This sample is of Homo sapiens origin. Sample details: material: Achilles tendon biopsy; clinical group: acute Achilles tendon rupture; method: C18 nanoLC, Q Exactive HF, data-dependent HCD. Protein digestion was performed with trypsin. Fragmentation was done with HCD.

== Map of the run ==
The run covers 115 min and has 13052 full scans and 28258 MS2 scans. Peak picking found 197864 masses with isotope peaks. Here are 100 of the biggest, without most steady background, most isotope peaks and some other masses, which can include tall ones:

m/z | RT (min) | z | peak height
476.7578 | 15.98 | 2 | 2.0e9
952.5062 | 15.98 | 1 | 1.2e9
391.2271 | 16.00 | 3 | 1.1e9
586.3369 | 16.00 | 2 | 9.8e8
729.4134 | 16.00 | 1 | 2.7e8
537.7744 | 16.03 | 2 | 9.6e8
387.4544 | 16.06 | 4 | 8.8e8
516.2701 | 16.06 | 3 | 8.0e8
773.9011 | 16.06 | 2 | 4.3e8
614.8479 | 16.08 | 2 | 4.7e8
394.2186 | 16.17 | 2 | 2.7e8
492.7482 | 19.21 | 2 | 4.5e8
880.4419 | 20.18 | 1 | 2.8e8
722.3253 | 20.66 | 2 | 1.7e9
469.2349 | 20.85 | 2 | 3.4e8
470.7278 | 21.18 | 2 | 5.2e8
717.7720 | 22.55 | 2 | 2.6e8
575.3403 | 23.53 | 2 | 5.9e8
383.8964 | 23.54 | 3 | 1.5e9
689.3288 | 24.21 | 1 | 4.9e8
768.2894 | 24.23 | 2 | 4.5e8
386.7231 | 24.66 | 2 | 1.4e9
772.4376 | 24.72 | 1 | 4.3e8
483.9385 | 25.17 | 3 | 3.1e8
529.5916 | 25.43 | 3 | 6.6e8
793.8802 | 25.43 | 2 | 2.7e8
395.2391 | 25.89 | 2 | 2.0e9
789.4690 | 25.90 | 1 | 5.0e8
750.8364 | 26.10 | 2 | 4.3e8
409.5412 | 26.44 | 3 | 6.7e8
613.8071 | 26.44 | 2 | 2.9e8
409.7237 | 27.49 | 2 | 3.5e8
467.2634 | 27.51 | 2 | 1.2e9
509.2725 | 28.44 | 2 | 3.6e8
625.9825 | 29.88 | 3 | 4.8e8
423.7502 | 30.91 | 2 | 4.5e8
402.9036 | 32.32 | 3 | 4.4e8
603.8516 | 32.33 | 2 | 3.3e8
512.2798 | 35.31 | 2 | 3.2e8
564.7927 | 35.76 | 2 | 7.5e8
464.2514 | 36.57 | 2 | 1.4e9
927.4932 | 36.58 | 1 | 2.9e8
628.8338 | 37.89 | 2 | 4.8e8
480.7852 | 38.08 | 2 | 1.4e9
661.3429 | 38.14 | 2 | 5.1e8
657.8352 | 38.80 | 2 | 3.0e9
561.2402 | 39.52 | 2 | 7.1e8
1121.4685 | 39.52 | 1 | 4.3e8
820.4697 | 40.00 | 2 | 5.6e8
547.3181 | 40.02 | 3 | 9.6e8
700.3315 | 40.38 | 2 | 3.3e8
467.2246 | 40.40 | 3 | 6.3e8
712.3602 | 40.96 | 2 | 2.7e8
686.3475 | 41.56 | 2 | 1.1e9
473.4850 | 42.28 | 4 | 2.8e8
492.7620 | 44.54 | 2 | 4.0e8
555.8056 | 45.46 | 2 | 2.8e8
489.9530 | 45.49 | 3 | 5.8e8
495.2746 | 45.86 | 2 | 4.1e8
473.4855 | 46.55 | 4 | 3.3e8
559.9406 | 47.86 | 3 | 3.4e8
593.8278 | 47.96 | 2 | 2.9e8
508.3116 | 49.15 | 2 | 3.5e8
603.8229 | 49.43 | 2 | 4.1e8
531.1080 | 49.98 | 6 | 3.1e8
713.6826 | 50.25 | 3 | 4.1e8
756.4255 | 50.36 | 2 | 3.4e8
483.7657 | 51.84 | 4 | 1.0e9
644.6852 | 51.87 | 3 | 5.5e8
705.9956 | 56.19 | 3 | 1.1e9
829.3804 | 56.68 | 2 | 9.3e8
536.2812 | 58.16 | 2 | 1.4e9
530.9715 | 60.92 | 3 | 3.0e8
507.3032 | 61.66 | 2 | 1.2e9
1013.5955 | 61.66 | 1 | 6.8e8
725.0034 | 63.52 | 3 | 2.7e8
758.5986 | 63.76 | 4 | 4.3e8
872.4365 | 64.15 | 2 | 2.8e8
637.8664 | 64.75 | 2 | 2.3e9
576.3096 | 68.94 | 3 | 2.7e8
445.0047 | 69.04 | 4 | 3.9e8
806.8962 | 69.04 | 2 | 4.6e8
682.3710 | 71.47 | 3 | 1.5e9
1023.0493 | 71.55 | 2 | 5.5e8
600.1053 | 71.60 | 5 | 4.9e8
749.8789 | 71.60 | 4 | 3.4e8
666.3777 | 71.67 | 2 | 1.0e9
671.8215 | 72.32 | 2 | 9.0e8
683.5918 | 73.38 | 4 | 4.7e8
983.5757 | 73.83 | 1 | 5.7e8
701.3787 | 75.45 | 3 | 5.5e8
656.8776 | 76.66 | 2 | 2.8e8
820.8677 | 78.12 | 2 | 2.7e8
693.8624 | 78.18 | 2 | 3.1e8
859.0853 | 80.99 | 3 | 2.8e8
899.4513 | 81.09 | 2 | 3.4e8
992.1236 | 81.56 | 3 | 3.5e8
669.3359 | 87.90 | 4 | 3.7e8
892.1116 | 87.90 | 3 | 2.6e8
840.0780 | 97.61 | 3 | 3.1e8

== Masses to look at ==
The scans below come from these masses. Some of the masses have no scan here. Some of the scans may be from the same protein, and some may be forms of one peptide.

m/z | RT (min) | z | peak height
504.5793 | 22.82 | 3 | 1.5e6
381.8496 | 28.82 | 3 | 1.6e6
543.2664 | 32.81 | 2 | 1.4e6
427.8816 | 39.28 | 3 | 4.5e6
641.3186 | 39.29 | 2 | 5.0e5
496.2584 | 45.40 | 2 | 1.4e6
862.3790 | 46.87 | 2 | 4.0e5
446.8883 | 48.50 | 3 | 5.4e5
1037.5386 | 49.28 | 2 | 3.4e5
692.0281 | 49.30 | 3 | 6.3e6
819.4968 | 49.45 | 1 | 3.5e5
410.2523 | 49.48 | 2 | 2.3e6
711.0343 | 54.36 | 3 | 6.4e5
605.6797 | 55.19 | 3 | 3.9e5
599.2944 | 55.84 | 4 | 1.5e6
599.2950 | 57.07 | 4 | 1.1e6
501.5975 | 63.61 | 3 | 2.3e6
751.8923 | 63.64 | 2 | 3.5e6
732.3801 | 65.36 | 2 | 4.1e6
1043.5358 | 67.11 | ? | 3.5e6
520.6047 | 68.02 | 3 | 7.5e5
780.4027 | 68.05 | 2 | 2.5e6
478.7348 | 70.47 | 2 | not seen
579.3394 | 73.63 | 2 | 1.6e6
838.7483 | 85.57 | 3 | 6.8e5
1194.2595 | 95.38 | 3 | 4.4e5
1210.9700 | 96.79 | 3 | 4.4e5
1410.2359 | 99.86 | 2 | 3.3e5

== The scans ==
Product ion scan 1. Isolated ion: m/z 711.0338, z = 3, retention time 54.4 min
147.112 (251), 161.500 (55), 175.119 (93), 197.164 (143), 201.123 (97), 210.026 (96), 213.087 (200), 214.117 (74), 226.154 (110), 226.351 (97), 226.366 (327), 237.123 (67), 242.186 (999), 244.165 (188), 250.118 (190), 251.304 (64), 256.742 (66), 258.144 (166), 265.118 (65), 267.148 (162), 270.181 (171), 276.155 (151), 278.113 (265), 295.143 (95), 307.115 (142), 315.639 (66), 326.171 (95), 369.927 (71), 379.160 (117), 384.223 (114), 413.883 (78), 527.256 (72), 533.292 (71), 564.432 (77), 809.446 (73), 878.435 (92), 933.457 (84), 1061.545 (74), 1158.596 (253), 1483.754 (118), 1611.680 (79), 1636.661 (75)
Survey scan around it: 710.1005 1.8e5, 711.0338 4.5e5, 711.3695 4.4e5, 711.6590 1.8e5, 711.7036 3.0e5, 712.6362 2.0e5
Assigned peaks: 147.112 (y1 +K), 276.155 (y2 +E), 533.292 (y5 +SAV), 267.148 (y5^2), 933.457 (y9), 1061.545 (y10 +K), 1158.596 (y11 +P), 270.181 (b2 +(+57.02)-IV), 384.223 (b3 +N), 258.144 (y2-H2O), 242.186 (a2), 213.087 (internal-PD), 214.117 (internal-VN), 226.154 (internal-PK), 237.123 (internal-YT-CO), 250.118 (internal-NY-CO), 265.118 (internal-YT), 278.113 (internal-NY), 326.171 (internal-PDL), 379.160 (internal-NYT)
Candidates, best first:
1. (+57.02)-IVNYTPDLPKDAVDSAVEK	moderate
Protein: Stromelysin-1 (MMP3, P08254), if the peptide is right

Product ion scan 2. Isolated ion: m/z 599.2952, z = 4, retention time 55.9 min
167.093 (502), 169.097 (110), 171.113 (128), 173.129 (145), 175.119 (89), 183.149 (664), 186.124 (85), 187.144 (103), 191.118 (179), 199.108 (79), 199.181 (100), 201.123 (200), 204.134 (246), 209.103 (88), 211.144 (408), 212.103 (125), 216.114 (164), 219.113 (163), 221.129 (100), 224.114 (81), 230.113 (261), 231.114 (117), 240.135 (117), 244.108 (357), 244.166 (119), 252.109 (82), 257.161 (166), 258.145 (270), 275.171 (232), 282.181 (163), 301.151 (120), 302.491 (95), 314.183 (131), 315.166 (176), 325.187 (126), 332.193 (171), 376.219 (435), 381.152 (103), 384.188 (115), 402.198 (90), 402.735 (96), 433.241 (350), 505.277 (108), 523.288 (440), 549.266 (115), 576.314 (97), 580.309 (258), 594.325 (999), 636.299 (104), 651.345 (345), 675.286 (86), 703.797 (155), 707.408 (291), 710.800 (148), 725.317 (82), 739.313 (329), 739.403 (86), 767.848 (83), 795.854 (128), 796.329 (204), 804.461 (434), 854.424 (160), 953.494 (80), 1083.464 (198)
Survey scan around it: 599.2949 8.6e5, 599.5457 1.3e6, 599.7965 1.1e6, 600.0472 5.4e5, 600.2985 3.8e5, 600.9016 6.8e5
Assigned peaks: 275.171 (y2 +QK), 376.219 (y3 +T), 523.288 (y4 +F), 594.325 (y5 +A), 707.408 (y6 +L), 804.461 (y7 +P), 402.735 (y7^2), 186.124 (b2 +KG), 301.151 (b3 +D), 402.198 (b4 +T), 549.266 (b5 +F), 636.299 (b6 +S), 796.329 (b7 +C(+57.02)), 1083.464 (b10 +MVG), 703.797 (b12^2 +H(+57.02)E), 739.313 (b13^2 +A), 795.854 (b14^2 +L), 257.161 (y2-H2O), 258.145 (y2-NH3), 505.277 (y4-H2O), 576.314 (y5-H2O), 169.097 (b2-NH3), 384.188 (b4-H2O), 183.149 (internal-LP-CO), 191.118 (internal-AF-CO), 211.144 (internal-LP), 212.103 (internal-TQ-H2O), 219.113 (internal-AF), 224.114 (internal-GH(+57.02)-CO), 230.113 (internal-TQ), 231.114 (internal-MV), 252.109 (internal-GH(+57.02)), 282.181 (internal-ALP), 381.152 (internal-GH(+57.02)E), 433.241 (internal-LAFT)
Candidates, best first:
1. KGDTFSC(+57.02)MVGH(+57.02)EALPLAFTQK	low
2. KGDTFSC(+57.02)MVGHE(+57.02)ALPLAFTQK	very low
3. KGDTFSC(+57.02)M(+57.02)VGHEALPLAFTQK	very low
The fragments leave the site open.
Protein: Immunoglobulin heavy constant alpha 1 (IGHA1, P01876), if the peptide is right

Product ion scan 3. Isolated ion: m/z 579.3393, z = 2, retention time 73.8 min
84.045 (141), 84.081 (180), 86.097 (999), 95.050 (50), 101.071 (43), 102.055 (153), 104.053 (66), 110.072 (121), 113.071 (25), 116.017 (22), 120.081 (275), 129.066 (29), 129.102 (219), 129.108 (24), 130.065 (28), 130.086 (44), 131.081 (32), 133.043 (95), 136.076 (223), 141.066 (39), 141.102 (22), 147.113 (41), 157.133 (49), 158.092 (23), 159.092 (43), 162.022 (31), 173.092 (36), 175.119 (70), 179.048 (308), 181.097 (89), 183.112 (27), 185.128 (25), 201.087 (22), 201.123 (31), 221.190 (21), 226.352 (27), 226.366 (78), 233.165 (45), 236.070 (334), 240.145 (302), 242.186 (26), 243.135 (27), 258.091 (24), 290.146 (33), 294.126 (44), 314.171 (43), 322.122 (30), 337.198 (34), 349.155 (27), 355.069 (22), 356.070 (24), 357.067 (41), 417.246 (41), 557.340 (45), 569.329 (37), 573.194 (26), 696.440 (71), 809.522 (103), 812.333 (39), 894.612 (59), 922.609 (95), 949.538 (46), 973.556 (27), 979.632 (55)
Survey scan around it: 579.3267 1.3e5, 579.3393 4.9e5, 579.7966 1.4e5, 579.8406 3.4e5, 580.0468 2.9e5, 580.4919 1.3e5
Assigned peaks: 179.048 (y1 +C(+57.02)), 236.070 (y2 +G), 349.155 (y3 +L), 973.556 (y8), 185.128 (b2 +IA), 696.440 (b6), 809.522 (b7 +L), 922.609 (b8 +L), 979.632 (b9 +G), 157.133 (a2), 894.612 (a8), 84.045 (imm. E-H2O), 86.097 (imm. L/I), 102.055 (imm. E), 133.043 (imm. C(cam))
Candidates, best first:
1. IALRLELLGC(+57.02)	very high
Protein: Lactadherin (MFGE8, Q08431)

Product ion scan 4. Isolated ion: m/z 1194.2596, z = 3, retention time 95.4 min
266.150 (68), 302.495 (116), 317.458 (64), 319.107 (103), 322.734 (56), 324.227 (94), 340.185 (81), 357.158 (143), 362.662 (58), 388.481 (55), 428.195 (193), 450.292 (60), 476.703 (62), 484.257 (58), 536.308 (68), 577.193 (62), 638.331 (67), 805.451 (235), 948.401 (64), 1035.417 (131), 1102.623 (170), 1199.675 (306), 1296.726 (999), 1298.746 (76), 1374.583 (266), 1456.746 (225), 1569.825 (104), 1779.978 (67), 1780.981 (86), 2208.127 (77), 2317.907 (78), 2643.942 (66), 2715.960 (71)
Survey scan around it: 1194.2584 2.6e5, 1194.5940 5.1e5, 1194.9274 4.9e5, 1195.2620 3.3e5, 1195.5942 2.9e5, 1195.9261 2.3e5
Assigned peaks: 805.451 (y7), 1102.623 (y10 +PSI), 1199.675 (y11 +P), 1296.726 (y12 +P), 1456.746 (y13 +C(+57.02)), 1569.825 (y14 +I), 1779.978 (y16 +PI), 319.107 (b2 +(+57.02)-C(+57.02)T), 577.193 (b4 +EE), 948.401 (b7 +GKW), 1035.417 (b8 +S), 1374.583 (b11 +PEL), 324.227 (internal-PII), 340.185 (internal-PEL), 357.158 (internal-PVC(+57.02)), 428.195 (internal-PVC(+57.02)A), 484.257 (internal-PIIC(+57.02)), 536.308 (internal-PELPV), 638.331 (internal-PVC(+57.02)API), 1780.981 (y16 M+1)
Candidates, best first:
1. (+57.02)-C(+57.02)TEEGKWSPELPVC(+57.02)APIIC(+57.02)PPPSIPTFATLR	low
Protein: Beta-2-glycoprotein 1 (APOH, P02749), if the peptide is right

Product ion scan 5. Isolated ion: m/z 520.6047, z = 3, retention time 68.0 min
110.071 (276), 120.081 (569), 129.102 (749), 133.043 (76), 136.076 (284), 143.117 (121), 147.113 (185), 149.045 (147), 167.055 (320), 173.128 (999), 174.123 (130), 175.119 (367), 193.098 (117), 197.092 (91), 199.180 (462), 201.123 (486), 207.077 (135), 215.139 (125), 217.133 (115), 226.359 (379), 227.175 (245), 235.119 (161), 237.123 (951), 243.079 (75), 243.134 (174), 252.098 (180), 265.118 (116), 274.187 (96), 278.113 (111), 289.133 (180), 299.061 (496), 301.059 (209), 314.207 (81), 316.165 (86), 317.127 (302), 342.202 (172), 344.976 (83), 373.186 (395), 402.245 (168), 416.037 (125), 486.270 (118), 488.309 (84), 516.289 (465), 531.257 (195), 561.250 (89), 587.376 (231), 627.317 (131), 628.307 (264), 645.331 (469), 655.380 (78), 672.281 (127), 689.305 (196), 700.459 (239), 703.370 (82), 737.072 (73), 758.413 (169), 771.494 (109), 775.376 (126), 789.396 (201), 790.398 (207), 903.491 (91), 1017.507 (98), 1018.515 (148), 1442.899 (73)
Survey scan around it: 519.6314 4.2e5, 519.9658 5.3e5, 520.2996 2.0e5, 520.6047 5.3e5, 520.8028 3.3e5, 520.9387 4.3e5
Assigned peaks: 175.119 (y1 +R), 274.187 (y2 +V), 402.245 (y4 +GA), 516.289 (y5 +N), 645.331 (y6 +E), 758.413 (y7 +L), 317.127 (b2 +(+57.02)-VC(+57.02)), 561.250 (b4 +PF), 689.305 (b6 +AG), 627.317 (y6-H2O), 628.307 (y6-NH3), 129.102 (a1), 289.133 (a2), 316.165 (internal-PFA), 373.186 (internal-PFAG), 486.270 (internal-PFAGI), 120.081 (imm. F), 133.043 (imm. C(cam))
Candidates, best first:
1. (+57.02)-VC(+57.02)PFAGILENGAVR	high
Protein: Beta-2-glycoprotein 1 (APOH, P02749)

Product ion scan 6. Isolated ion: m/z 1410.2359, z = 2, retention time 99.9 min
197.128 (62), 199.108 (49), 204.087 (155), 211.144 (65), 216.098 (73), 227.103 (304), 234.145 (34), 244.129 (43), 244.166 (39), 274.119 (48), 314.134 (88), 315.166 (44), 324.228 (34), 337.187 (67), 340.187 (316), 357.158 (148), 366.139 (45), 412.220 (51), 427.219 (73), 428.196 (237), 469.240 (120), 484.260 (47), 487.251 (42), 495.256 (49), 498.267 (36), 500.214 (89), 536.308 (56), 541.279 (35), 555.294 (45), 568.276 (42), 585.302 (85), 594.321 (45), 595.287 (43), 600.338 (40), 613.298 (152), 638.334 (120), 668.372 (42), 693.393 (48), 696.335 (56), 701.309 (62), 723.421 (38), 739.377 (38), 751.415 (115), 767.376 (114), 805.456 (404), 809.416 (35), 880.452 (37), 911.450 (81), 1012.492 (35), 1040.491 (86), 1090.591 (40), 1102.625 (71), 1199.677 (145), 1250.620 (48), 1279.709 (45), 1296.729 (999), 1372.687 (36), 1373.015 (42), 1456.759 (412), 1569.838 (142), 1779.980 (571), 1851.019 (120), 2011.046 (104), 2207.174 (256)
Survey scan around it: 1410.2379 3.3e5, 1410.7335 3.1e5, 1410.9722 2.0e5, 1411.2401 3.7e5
Assigned peaks: 805.456 (y7), 1102.625 (y10 +PSI), 1199.677 (y11 +P), 1296.729 (y12 +P), 1456.759 (y13 +C(+57.02)), 1569.838 (y14 +I), 1779.980 (y16 +PI), 1851.019 (y17 +A), 2011.046 (y18 +C(+57.02)), 2207.174 (y20 +PV), 274.119 (b2 +WS), 500.214 (b4 +PE), 613.298 (b5 +L), 809.416 (b7 +PV), 1040.491 (b9 +C(+57.02)A), 1250.620 (b11 +PI), 1279.709 (y12-NH3), 595.287 (b5-H2O), 585.302 (a5), 1012.492 (a9), 197.128 (internal-PV), 199.108 (internal-PT), 211.144 (internal-LP), 227.103 (internal-PE), 314.134 (internal-SPE), 324.228 (internal-PII), 340.187 (internal-PEL), 357.158 (internal-PVC(+57.02)), 427.219 (internal-SPEL), 428.196 (internal-PVC(+57.02)A), 484.260 (internal-PIIC(+57.02)), 536.308 (internal-PELPV), 638.334 (internal-PVC(+57.02)API), 696.335 (internal-PELPVC(+57.02))
Candidates, best first:
1. WSPELPVC(+57.02)APIIC(+57.02)PPPSIPTFATLR	very high
Protein: Beta-2-glycoprotein 1 (APOH, P02749)

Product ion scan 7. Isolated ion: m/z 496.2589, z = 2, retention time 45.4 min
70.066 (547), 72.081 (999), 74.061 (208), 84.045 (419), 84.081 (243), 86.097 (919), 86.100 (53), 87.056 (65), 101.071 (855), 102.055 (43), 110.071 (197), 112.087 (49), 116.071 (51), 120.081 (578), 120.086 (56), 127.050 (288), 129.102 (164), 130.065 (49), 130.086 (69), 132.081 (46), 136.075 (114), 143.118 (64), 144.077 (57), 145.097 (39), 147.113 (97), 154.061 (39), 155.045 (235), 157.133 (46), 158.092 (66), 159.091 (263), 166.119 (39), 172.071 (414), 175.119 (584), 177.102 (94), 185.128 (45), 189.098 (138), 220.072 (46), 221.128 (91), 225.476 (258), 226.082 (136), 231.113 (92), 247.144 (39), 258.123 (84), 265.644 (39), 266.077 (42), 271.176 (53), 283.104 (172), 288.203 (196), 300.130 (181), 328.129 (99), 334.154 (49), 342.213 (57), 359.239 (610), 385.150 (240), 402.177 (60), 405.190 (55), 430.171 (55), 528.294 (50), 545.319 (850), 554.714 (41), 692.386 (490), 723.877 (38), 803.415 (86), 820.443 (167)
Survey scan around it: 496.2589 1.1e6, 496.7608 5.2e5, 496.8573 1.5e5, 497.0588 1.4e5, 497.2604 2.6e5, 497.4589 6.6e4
Assigned peaks: 175.119 (y1 +R), 288.203 (y2 +I), 359.239 (y3 +A), 545.319 (y4 +W), 692.386 (y5 +F), 820.443 (y6 +Q), 172.071 (b2 +GN), 300.130 (b3 +Q), 158.092 (y1-NH3), 271.176 (y2-NH3), 342.213 (y3-NH3), 528.294 (y4-NH3), 803.415 (y6-NH3), 154.061 (b2-H2O), 155.045 (b2-NH3), 283.104 (b3-NH3), 430.171 (b4-NH3), 144.077 (a2), 157.133 (internal-AI-CO), 185.128 (internal-AI), 258.123 (internal-WA), 334.154 (internal-FW), 405.190 (internal-FWA), 84.045 (imm. Q-NH3), 86.097 (imm. L/I), 87.056 (imm. N), 101.071 (imm. Q), 112.087 (imm. R-NH3), 120.081 (imm. F), 159.091 (imm. W)
Candidates, best first:
1. GNQFWAIR	very high
Protein: Stromelysin-1 (MMP3, P08254)

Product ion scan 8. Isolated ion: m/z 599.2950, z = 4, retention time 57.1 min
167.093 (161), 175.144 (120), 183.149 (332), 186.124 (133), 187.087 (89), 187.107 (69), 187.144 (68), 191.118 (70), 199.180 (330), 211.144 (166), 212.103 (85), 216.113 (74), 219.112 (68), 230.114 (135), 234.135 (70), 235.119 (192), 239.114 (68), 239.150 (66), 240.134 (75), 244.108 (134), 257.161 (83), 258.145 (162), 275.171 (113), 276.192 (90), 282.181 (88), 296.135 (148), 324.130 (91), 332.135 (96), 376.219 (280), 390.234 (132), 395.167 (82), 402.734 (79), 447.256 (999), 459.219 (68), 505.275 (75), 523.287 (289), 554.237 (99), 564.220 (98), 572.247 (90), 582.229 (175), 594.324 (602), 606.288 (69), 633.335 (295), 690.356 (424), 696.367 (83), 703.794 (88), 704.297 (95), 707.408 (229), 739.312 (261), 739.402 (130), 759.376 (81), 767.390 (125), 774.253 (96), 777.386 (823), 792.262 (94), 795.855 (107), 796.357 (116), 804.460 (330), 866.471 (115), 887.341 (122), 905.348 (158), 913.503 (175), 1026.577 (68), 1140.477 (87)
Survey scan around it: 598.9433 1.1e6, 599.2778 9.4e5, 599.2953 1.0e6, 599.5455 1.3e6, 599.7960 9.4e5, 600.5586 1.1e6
Assigned peaks: 275.171 (y2 +QK), 376.219 (y3 +T), 523.287 (y4 +F), 594.324 (y5 +A), 707.408 (y6 +L), 804.460 (y7 +P), 402.734 (y7^2), 186.124 (b1 +(+57.02)-K), 459.219 (b4 +GDT), 230.114 (b4^2), 606.288 (b5 +F), 1140.477 (b10), 703.794 (b12^2 +HE), 739.312 (b13^2 +A), 795.855 (b14^2 +L), 257.161 (y2-H2O), 258.145 (y2-NH3), 505.275 (y4-H2O), 282.181 (internal-ALP), 324.130 (internal-GHE), 395.167 (internal-GHEA), 704.297 (b12^2 M+1), 796.357 (b14^2 M+1)
Candidates, best first:
1. (+57.02)-KGDTFSC(+57.02)MVGHEALPLAFTQK	low
2. K(+57.02)GDTFSC(+57.02)MVGHEALPLAFTQK	very low
The fragments leave the site open.
Protein: Immunoglobulin heavy constant alpha 1 (IGHA1, P01876), if the peptide is right

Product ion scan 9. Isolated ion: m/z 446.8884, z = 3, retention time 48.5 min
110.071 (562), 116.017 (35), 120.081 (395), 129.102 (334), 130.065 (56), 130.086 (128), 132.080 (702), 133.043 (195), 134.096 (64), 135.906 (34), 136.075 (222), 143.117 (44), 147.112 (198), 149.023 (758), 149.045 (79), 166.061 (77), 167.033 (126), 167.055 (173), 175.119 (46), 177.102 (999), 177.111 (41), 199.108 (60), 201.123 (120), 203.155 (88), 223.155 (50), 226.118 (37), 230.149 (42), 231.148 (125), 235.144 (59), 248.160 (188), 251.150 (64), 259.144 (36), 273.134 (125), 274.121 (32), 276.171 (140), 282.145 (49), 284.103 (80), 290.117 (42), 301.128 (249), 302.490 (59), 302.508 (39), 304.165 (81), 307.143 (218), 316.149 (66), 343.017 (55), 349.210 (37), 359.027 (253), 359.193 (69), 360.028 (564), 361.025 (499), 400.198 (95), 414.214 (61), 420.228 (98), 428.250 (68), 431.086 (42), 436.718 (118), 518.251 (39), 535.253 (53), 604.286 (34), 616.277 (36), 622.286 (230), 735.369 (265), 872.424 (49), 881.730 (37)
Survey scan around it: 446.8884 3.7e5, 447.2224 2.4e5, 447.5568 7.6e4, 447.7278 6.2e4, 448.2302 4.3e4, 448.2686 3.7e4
Assigned peaks: 147.112 (y1 +K), 307.143 (y2 +C(+57.02)), 420.228 (y3 +L), 535.253 (y4 +D), 622.286 (y5 +S), 735.369 (y6 +L), 872.424 (y7 +H), 436.718 (y7^2), 518.251 (y8^2 +Y), 304.165 (b2 +(+57.02)-FV), 604.286 (b4 +YH), 359.193 (b5^2 +L), 129.102 (y1-H2O), 130.086 (y1-NH3), 290.117 (y2-NH3), 177.102 (a1), 276.171 (a2), 316.149 (internal-LSD), 400.198 (internal-VYH), 414.214 (internal-YHL), 110.071 (imm. H), 120.081 (imm. F), 133.043 (imm. C(cam)), 136.075 (imm. Y)
Candidates, best first:
1. (+57.02)-FVYHLSDLC(+57.02)K	moderate
Protein: Immunoglobulin J chain (JCHAIN, P01591), if the peptide is right

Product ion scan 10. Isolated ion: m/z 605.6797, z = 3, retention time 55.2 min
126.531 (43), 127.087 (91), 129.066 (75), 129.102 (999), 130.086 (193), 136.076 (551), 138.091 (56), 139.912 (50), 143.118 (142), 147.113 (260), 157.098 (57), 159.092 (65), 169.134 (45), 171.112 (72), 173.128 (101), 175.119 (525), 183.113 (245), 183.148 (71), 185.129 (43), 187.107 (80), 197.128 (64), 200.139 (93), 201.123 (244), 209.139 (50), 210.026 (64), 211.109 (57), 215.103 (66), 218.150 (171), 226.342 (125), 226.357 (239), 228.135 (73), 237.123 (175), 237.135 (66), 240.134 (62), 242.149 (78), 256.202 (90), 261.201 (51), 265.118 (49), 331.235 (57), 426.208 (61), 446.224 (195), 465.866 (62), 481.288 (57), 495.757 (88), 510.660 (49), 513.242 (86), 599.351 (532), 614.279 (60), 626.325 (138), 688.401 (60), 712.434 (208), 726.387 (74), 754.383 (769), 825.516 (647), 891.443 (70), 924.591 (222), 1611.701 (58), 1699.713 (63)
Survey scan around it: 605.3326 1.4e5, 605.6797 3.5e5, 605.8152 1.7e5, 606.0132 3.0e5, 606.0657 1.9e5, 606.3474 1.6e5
Assigned peaks: 175.119 (y1 +R), 599.351 (y5), 712.434 (y6 +L), 825.516 (y7 +L), 924.591 (y8 +V), 426.208 (b3 +(+57.02)-RPD), 513.242 (b4 +S), 626.325 (b5 +L), 754.383 (b6 +Q), 891.443 (b7 +H), 446.224 (b7^2), 495.757 (b8^2 +V), 726.387 (a6)
Candidates, best first:
1. (+57.02)-RPDSLQHVLLPVLDR	low
2. RPD(+57.02)SLQHVLLPVLDR	very low
The fragments leave the site open.
Protein: Complement factor D (CFD, P00746), if the peptide is right

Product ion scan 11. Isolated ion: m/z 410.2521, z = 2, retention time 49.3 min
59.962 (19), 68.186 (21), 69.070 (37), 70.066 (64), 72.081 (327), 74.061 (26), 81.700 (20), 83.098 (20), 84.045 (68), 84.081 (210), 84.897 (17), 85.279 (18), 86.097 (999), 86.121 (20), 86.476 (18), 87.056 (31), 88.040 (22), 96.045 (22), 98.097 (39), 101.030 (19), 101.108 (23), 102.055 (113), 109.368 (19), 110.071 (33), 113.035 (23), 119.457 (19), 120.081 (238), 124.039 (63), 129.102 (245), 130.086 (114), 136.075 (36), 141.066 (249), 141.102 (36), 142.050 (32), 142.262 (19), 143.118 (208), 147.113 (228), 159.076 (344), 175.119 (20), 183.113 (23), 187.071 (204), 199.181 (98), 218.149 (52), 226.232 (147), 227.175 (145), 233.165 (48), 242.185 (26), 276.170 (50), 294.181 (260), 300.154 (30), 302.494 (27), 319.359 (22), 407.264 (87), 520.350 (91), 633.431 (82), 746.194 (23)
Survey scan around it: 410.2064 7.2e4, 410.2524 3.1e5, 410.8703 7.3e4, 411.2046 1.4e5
Assigned peaks: 147.113 (y1 +K), 294.181 (y2 +F), 407.264 (y3 +I), 520.350 (y4 +L), 633.431 (y5 +I), 187.071 (b2 +GE), 300.154 (b3 +I), 129.102 (y1-H2O), 130.086 (y1-NH3), 276.170 (y2-H2O), 159.076 (a2), 199.181 (internal-IL-CO), 227.175 (internal-IL), 84.045 (imm. E-H2O), 84.081 (imm. K-NH3), 86.097 (imm. L/I), 101.108 (imm. K), 102.055 (imm. E), 120.081 (imm. F)
Candidates, best first:
1. GEILIFK	very high
Protein: Stromelysin-1 (MMP3, P08254)

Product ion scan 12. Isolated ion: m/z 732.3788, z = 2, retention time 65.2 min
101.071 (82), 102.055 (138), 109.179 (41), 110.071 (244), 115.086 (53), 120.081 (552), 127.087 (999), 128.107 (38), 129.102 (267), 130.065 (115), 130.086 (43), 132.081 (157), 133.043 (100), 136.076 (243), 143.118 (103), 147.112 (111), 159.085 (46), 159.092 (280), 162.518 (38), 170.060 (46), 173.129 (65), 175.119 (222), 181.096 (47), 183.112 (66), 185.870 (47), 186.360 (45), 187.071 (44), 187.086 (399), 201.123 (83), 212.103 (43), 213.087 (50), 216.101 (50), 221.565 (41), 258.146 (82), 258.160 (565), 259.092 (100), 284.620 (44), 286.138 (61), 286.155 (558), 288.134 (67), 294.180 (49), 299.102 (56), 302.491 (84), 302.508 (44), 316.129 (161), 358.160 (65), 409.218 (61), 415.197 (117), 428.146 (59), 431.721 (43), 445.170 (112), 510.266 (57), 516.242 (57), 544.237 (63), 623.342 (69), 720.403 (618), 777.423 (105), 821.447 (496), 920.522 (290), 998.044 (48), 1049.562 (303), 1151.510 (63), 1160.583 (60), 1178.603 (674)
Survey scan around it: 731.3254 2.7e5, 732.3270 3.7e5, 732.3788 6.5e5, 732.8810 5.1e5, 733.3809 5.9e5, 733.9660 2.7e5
Assigned peaks: 175.119 (y1 +R), 409.218 (y3 +FS), 510.266 (y4 +T), 720.403 (y6 +PL), 821.447 (y7 +T), 920.522 (y8 +V), 1049.562 (y9 +E), 1178.603 (y10 +E), 286.155 (b2 +VW), 415.197 (b3 +E), 544.237 (b4 +E), 1160.583 (y10-H2O), 258.160 (a2), 516.242 (a4), 173.129 (internal-VT-CO), 183.112 (internal-VT-H2O), 201.123 (internal-VT), 259.092 (internal-EE), 288.134 (internal-WE-CO), 316.129 (internal-WE), 358.160 (internal-EEV), 445.170 (internal-WEE), 102.055 (imm. E), 120.081 (imm. F), 159.092 (imm. W)
Candidates, best first:
1. VWEEVTPLTFSR	very high
Protein: Stromelysin-1 (MMP3, P08254) (or a close relative)

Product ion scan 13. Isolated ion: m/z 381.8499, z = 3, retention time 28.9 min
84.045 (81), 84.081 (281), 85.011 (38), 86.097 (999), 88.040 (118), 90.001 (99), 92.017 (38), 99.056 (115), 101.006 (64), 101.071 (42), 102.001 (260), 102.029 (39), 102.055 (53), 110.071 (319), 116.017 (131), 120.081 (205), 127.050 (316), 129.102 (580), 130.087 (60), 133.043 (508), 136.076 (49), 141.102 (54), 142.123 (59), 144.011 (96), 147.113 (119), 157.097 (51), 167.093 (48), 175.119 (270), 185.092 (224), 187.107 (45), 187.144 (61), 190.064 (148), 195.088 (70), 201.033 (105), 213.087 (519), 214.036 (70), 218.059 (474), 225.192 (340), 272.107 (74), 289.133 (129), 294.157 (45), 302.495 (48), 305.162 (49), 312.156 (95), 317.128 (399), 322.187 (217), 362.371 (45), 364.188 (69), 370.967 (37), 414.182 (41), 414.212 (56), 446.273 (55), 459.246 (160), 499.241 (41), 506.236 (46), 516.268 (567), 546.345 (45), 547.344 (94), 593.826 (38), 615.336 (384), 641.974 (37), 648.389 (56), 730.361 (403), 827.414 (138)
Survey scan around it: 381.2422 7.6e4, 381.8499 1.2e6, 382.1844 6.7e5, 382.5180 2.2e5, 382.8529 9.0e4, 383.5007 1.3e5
Assigned peaks: 175.119 (y1 +R), 322.187 (y2 +F), 459.246 (y3 +H), 516.268 (y4 +G), 615.336 (y5 +V), 730.361 (y6 +D), 827.414 (y7 +P), 414.212 (y7^2), 218.059 (b2 +C(+57.02)G), 317.128 (b3 +V), 414.182 (b4 +P), 305.162 (y2-NH3), 499.241 (y4-NH3), 133.043 (a1), 190.064 (a2), 289.133 (a3), 129.102 (internal-GV-CO), 157.097 (internal-GV), 167.093 (internal-GH-CO), 185.092 (internal-PD-CO), 195.088 (internal-GH), 213.087 (internal-PD), 294.157 (internal-VGH), 312.156 (internal-VPD), 506.236 (internal-PDVGH), 88.040 (imm. D), 110.071 (imm. H), 120.081 (imm. F)
Candidates, best first:
1. C(+57.02)GVPDVGHFR	very high
Protein: Stromelysin-1 (MMP3, P08254)

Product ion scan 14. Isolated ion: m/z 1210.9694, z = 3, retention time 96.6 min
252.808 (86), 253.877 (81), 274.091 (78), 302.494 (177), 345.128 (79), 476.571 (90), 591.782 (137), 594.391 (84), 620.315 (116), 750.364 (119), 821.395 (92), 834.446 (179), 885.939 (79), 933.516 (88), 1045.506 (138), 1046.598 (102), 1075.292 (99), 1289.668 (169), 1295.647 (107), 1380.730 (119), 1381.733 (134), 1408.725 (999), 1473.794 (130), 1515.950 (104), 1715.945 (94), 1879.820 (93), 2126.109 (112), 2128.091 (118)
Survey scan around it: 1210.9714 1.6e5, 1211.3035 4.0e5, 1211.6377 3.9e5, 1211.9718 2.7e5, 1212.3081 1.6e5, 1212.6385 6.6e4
Assigned peaks: 620.315 (y5), 834.446 (y7 +TL), 933.516 (y8 +V), 1046.598 (y9 +L), 1289.668 (y11 +NE), 1473.794 (y13 +AL), 1715.945 (y15 +EL), 2126.109 (y19), 1045.506 (b9), 591.782 (b10^2 +H), 1295.647 (b11 +L), 1408.725 (b12 +L), 1380.730 (a12), 1381.733 (a12 M+1)
Candidates, best first:
1. (+57.02)-SGNTFRPEVHLLPPPSEELALNELVTLTC(+57.02)LAR	very low
Protein: Immunoglobulin heavy constant alpha 1 (IGHA1, P01876) (or a close relative), if the peptide is right

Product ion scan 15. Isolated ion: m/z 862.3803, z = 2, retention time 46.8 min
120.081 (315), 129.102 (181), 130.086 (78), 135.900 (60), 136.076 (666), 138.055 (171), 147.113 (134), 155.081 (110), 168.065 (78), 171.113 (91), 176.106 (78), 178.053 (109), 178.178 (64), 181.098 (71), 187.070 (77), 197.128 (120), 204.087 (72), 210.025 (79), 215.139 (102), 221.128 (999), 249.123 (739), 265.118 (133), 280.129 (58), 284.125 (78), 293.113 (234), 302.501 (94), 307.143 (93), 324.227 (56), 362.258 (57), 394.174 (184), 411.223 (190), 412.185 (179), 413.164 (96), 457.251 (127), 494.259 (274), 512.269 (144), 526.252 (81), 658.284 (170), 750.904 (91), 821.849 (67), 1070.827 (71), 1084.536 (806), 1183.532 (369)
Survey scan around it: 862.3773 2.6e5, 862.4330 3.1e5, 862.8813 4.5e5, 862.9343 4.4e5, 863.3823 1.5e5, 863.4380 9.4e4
Assigned peaks: 147.113 (y1 +K), 307.143 (y2 +C(+57.02)), 394.174 (y3 +S), 658.284 (y5 +TY), 1183.532 (y10), 249.123 (b2 +TF), 412.185 (b3 +Y), 129.102 (y1-H2O), 130.086 (y1-NH3), 221.128 (a2), 155.081 (internal-PG), 187.070 (internal-GE), 197.128 (internal-IT-H2O), 215.139 (internal-IT), 265.118 (internal-TY), 284.125 (internal-EPG), 293.113 (internal-YE), 413.164 (internal-EPGE), 526.252 (internal-PGEEI), 120.081 (imm. F), 136.076 (imm. Y)
Candidates, best first:
1. TFYEPGEEITYSC(+57.02)K	very high
Protein: Beta-2-glycoprotein 1 (APOH, P02749)

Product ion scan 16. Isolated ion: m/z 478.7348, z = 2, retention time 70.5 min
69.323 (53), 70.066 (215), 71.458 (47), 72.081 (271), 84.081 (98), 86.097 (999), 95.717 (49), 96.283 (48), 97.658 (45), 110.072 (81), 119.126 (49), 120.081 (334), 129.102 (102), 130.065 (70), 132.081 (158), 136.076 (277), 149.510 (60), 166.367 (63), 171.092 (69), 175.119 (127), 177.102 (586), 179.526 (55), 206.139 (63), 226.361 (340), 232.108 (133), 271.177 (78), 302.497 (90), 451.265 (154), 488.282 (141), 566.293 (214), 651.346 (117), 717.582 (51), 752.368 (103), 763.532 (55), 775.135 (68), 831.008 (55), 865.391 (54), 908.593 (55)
Assigned peaks: 175.119 (y1 +R), 451.265 (y3 +YI), 566.293 (y4 +D), 752.368 (y5 +W), 271.177 (y2-NH3), 177.102 (a2), 86.097 (imm. L/I), 120.081 (imm. F), 136.076 (imm. Y)
Candidates, best first:
1. GFWDYIR	moderate
Protein: RUN domain-containing protein 3A (RUNDC3A, Q59EK9), if the peptide is right

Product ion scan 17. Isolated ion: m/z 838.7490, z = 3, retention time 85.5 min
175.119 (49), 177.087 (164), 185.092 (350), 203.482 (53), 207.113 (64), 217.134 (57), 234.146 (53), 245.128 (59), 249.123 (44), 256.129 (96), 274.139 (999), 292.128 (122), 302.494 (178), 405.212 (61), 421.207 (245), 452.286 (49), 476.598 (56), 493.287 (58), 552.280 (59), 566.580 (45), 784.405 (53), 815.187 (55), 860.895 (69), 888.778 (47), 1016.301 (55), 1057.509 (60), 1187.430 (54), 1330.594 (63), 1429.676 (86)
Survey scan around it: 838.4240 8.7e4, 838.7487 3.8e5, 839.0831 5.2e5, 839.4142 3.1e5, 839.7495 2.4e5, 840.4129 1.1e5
Assigned peaks: 177.087 (y2 +SA), 274.139 (y3 +P), 421.207 (y4 +F), 493.287 (b4), 784.405 (b6 +YQ), 1057.509 (b9 +GSE), 1330.594 (b12 +ADS), 1429.676 (b13 +V), 860.895 (b16^2 +FSG), 256.129 (y3-H2O), 185.092 (internal-PS), 217.134 (internal-FP-CO), 245.128 (internal-FP), 292.128 (internal-YQ), 405.212 (internal-IYQ)
Candidates, best first:
1. (+57.02)-KGHIYQGSEADSVFSGFLIFPSA	very low
2. KGH(+57.02)IYQGSEADSVFSGFLIFPSA	very low
The fragments leave the site open.
Protein: Complement C1q subcomponent subunit A (C1QA, P02745), if the peptide is right

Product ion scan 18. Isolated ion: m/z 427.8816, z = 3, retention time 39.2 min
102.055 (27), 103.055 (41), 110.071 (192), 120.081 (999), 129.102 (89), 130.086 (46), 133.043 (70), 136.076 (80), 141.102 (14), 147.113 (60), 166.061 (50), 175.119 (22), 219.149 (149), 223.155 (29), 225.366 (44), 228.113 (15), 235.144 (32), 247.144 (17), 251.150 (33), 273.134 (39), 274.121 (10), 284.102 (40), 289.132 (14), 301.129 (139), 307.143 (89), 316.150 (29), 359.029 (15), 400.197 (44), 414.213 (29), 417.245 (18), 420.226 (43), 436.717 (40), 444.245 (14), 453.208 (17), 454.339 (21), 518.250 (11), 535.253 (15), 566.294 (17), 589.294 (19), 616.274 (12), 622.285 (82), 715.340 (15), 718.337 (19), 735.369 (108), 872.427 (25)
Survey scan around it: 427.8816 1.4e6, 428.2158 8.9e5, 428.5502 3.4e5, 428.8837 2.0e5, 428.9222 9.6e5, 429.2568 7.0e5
Assigned peaks: 147.113 (y1 +K), 307.143 (y2 +C(+57.02)), 420.226 (y3 +L), 535.253 (y4 +D), 622.285 (y5 +S), 735.369 (y6 +L), 872.427 (y7 +H), 436.717 (y7^2), 518.250 (y8^2 +Y), 247.144 (b2 +FV), 129.102 (y1-H2O), 130.086 (y1-NH3), 289.132 (y2-H2O), 718.337 (y6-NH3), 219.149 (a2), 223.155 (internal-HL-CO), 251.150 (internal-HL), 273.134 (internal-YH-CO), 274.121 (internal-LC(+57.02)), 301.129 (internal-YH), 316.150 (internal-LSD), 400.197 (internal-VYH), 414.213 (internal-YHL), 453.208 (internal-HLSD), 110.071 (imm. H), 120.081 (imm. F), 133.043 (imm. C(cam)), 136.076 (imm. Y)
Candidates, best first:
1. FVYHLSDLC(+57.02)K	very high
Protein: Immunoglobulin J chain (JCHAIN, P01591)

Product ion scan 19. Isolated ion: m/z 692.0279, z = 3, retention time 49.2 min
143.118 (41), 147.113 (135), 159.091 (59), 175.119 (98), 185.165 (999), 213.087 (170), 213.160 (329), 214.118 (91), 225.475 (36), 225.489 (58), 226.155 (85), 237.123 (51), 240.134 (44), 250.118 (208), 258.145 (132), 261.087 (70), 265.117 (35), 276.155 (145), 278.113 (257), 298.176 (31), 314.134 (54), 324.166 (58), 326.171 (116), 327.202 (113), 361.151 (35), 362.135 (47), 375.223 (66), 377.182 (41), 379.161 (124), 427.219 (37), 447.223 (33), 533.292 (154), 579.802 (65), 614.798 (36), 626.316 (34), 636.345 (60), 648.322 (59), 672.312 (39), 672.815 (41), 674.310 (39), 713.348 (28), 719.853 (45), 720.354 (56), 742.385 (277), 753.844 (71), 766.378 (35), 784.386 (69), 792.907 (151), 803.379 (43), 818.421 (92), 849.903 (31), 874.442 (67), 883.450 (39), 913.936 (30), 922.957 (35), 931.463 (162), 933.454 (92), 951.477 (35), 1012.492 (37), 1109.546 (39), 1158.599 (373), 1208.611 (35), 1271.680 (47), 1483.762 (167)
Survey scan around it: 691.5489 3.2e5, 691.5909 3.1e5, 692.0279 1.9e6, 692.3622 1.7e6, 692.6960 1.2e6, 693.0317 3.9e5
Assigned peaks: 147.113 (y1 +K), 276.155 (y2 +E), 375.223 (y3 +V), 533.292 (y5 +SA), 648.322 (y6 +D), 818.421 (y8 +AV), 933.454 (y9 +D), 1158.599 (y11 +PK), 579.802 (y11^2), 1271.680 (y12 +L), 636.345 (y12^2), 1483.762 (y14 +PD), 742.385 (y14^2), 792.907 (y15^2 +T), 874.442 (y16^2 +Y), 931.463 (y17^2 +N), 213.160 (b2 +IV), 327.202 (b3 +N), 258.145 (y2-H2O), 922.957 (y17-NH3^2), 185.165 (a2), 213.087 (internal-PD), 214.118 (internal-VN), 226.155 (internal-PK), 237.123 (internal-YT-CO), 250.118 (internal-NY-CO), 265.117 (internal-YT), 278.113 (internal-NY), 314.134 (internal-TPD), 326.171 (internal-PDL), 361.151 (internal-NYT-H2O), 377.182 (internal-VNY), 379.161 (internal-NYT), 427.219 (internal-TPDL), 626.316 (internal-PKDAVD)
Candidates, best first:
1. IVNYTPDLPKDAVDSAVEK	very high
Protein: Stromelysin-1 (MMP3, P08254)

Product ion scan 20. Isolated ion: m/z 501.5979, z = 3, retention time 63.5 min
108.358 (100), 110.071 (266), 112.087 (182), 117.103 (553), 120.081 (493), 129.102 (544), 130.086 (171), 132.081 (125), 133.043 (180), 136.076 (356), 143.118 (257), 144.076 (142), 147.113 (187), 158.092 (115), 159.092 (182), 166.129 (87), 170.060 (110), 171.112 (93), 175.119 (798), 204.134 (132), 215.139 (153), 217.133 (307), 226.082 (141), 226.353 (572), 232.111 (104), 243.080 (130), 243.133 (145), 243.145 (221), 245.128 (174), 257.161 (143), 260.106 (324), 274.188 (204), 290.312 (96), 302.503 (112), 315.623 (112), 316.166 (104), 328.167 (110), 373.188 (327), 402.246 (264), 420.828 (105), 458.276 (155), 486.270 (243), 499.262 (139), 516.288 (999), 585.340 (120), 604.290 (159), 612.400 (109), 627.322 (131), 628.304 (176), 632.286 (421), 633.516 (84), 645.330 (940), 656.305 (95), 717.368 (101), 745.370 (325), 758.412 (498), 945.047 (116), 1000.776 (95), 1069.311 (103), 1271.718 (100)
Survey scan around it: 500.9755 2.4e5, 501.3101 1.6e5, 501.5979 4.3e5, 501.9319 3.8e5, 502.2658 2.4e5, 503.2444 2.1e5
Compared with scan 5, the neutral mass is about 57.02 Da lighter. Recurring here: that scan's y1, y2, y4, y5, y6 and y7. Moved by the same mass: that scan's b2 to 260.106, b6 to 632.286.
Assigned peaks: 175.119 (y1 +R), 274.188 (y2 +V), 402.246 (y4 +GA), 516.288 (y5 +N), 645.330 (y6 +E), 758.412 (y7 +L), 260.106 (b2 +VC(+57.02)), 632.286 (b6), 745.370 (b7 +I), 158.092 (y1-NH3), 257.161 (y2-NH3), 499.262 (y5-NH3), 627.322 (y6-H2O), 628.304 (y6-NH3), 232.111 (a2), 604.290 (a6), 143.118 (internal-GI-CO), 171.112 (internal-GI), 215.139 (internal-LE-CO), 217.133 (internal-PF-CO), 243.133 (internal-LE), 245.128 (internal-PF), 316.166 (internal-PFA), 373.188 (internal-PFAG), 486.270 (internal-PFAGI), 112.087 (imm. R-NH3), 120.081 (imm. F), 133.043 (imm. C(cam))
Candidates, best first:
1. VC(+57.02)PFAGILENGAVR	very high
Protein: Beta-2-glycoprotein 1 (APOH, P02749)

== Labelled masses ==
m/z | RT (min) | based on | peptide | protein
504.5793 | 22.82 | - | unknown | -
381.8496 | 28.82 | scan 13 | C(+57.02)GVPDVGHFR | MMP3
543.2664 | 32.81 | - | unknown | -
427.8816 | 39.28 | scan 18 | FVYHLSDLC(+57.02)K | JCHAIN
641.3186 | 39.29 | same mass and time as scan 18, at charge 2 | FVYHLSDLC(+57.02)K | JCHAIN
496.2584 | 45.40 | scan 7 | GNQFWAIR | MMP3
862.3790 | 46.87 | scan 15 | TFYEPGEEITYSC(+57.02)K | APOH
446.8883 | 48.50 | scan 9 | (+57.02)-FVYHLSDLC(+57.02)K (uncertain) | JCHAIN, if the peptide is right
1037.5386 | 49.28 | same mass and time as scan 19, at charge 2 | IVNYTPDLPKDAVDSAVEK | MMP3
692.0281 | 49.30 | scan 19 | IVNYTPDLPKDAVDSAVEK | MMP3
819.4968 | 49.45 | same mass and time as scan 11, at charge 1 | GEILIFK | MMP3
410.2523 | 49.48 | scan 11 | GEILIFK | MMP3
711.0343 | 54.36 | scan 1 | (+57.02)-IVNYTPDLPKDAVDSAVEK (uncertain) | MMP3, if the peptide is right
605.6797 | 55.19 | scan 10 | (+57.02)-RPDSLQHVLLPVLDR (uncertain) | CFD, if the peptide is right
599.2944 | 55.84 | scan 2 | KGDTFSC(+57.02)MVGH(+57.02)EALPLAFTQK (uncertain) | IGHA1, if the peptide is right
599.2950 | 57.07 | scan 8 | (+57.02)-KGDTFSC(+57.02)MVGHEALPLAFTQK (uncertain) | IGHA1, if the peptide is right
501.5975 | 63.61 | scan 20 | VC(+57.02)PFAGILENGAVR | APOH
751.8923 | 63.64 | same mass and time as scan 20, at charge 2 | VC(+57.02)PFAGILENGAVR | APOH
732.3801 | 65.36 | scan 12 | VWEEVTPLTFSR | MMP3 (or a close relative)
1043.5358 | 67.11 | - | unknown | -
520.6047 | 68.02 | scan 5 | (+57.02)-VC(+57.02)PFAGILENGAVR | APOH
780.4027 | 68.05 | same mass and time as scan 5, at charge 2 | (+57.02)-VC(+57.02)PFAGILENGAVR | APOH
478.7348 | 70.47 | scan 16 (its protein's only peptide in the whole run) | GFWDYIR (uncertain) | RUNDC3A, if the peptide is right (rests on one peptide)
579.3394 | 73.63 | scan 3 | IALRLELLGC(+57.02) | MFGE8
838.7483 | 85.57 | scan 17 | (+57.02)-KGHIYQGSEADSVFSGFLIFPSA (only a guess) | C1QA, if the peptide is right
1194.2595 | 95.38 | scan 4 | (+57.02)-C(+57.02)TEEGKWSPELPVC(+57.02)APIIC(+57.02)PPPSIPTFATLR (only a guess) | APOH, if the peptide is right
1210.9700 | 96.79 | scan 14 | (+57.02)-SGNTFRPEVHLLPPPSEELALNELVTLTC(+57.02)LAR (only a guess) | IGHA1 (or a close relative), if the peptide is right
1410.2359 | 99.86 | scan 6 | WSPELPVC(+57.02)APIIC(+57.02)PPPSIPTFATLR | APOH

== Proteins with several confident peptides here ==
- Scans 5, 6, 15 and 20: 3 peptides of Beta-2-glycoprotein 1 (APOH, P02749). These scans cover residues 39-52, 83-96 and 130-154 of its 345 residues. Scan 4 may belong here too.
- Scans 7, 11, 12, 13 and 19: 5 peptides of Stromelysin-1 (MMP3, P08254). These scans cover residues 92-101, 118-136, 140-151, 304-310 and 357-364 of its 477 residues. 1 of the peptides could also come from a close relative. Scan 1 may belong here too.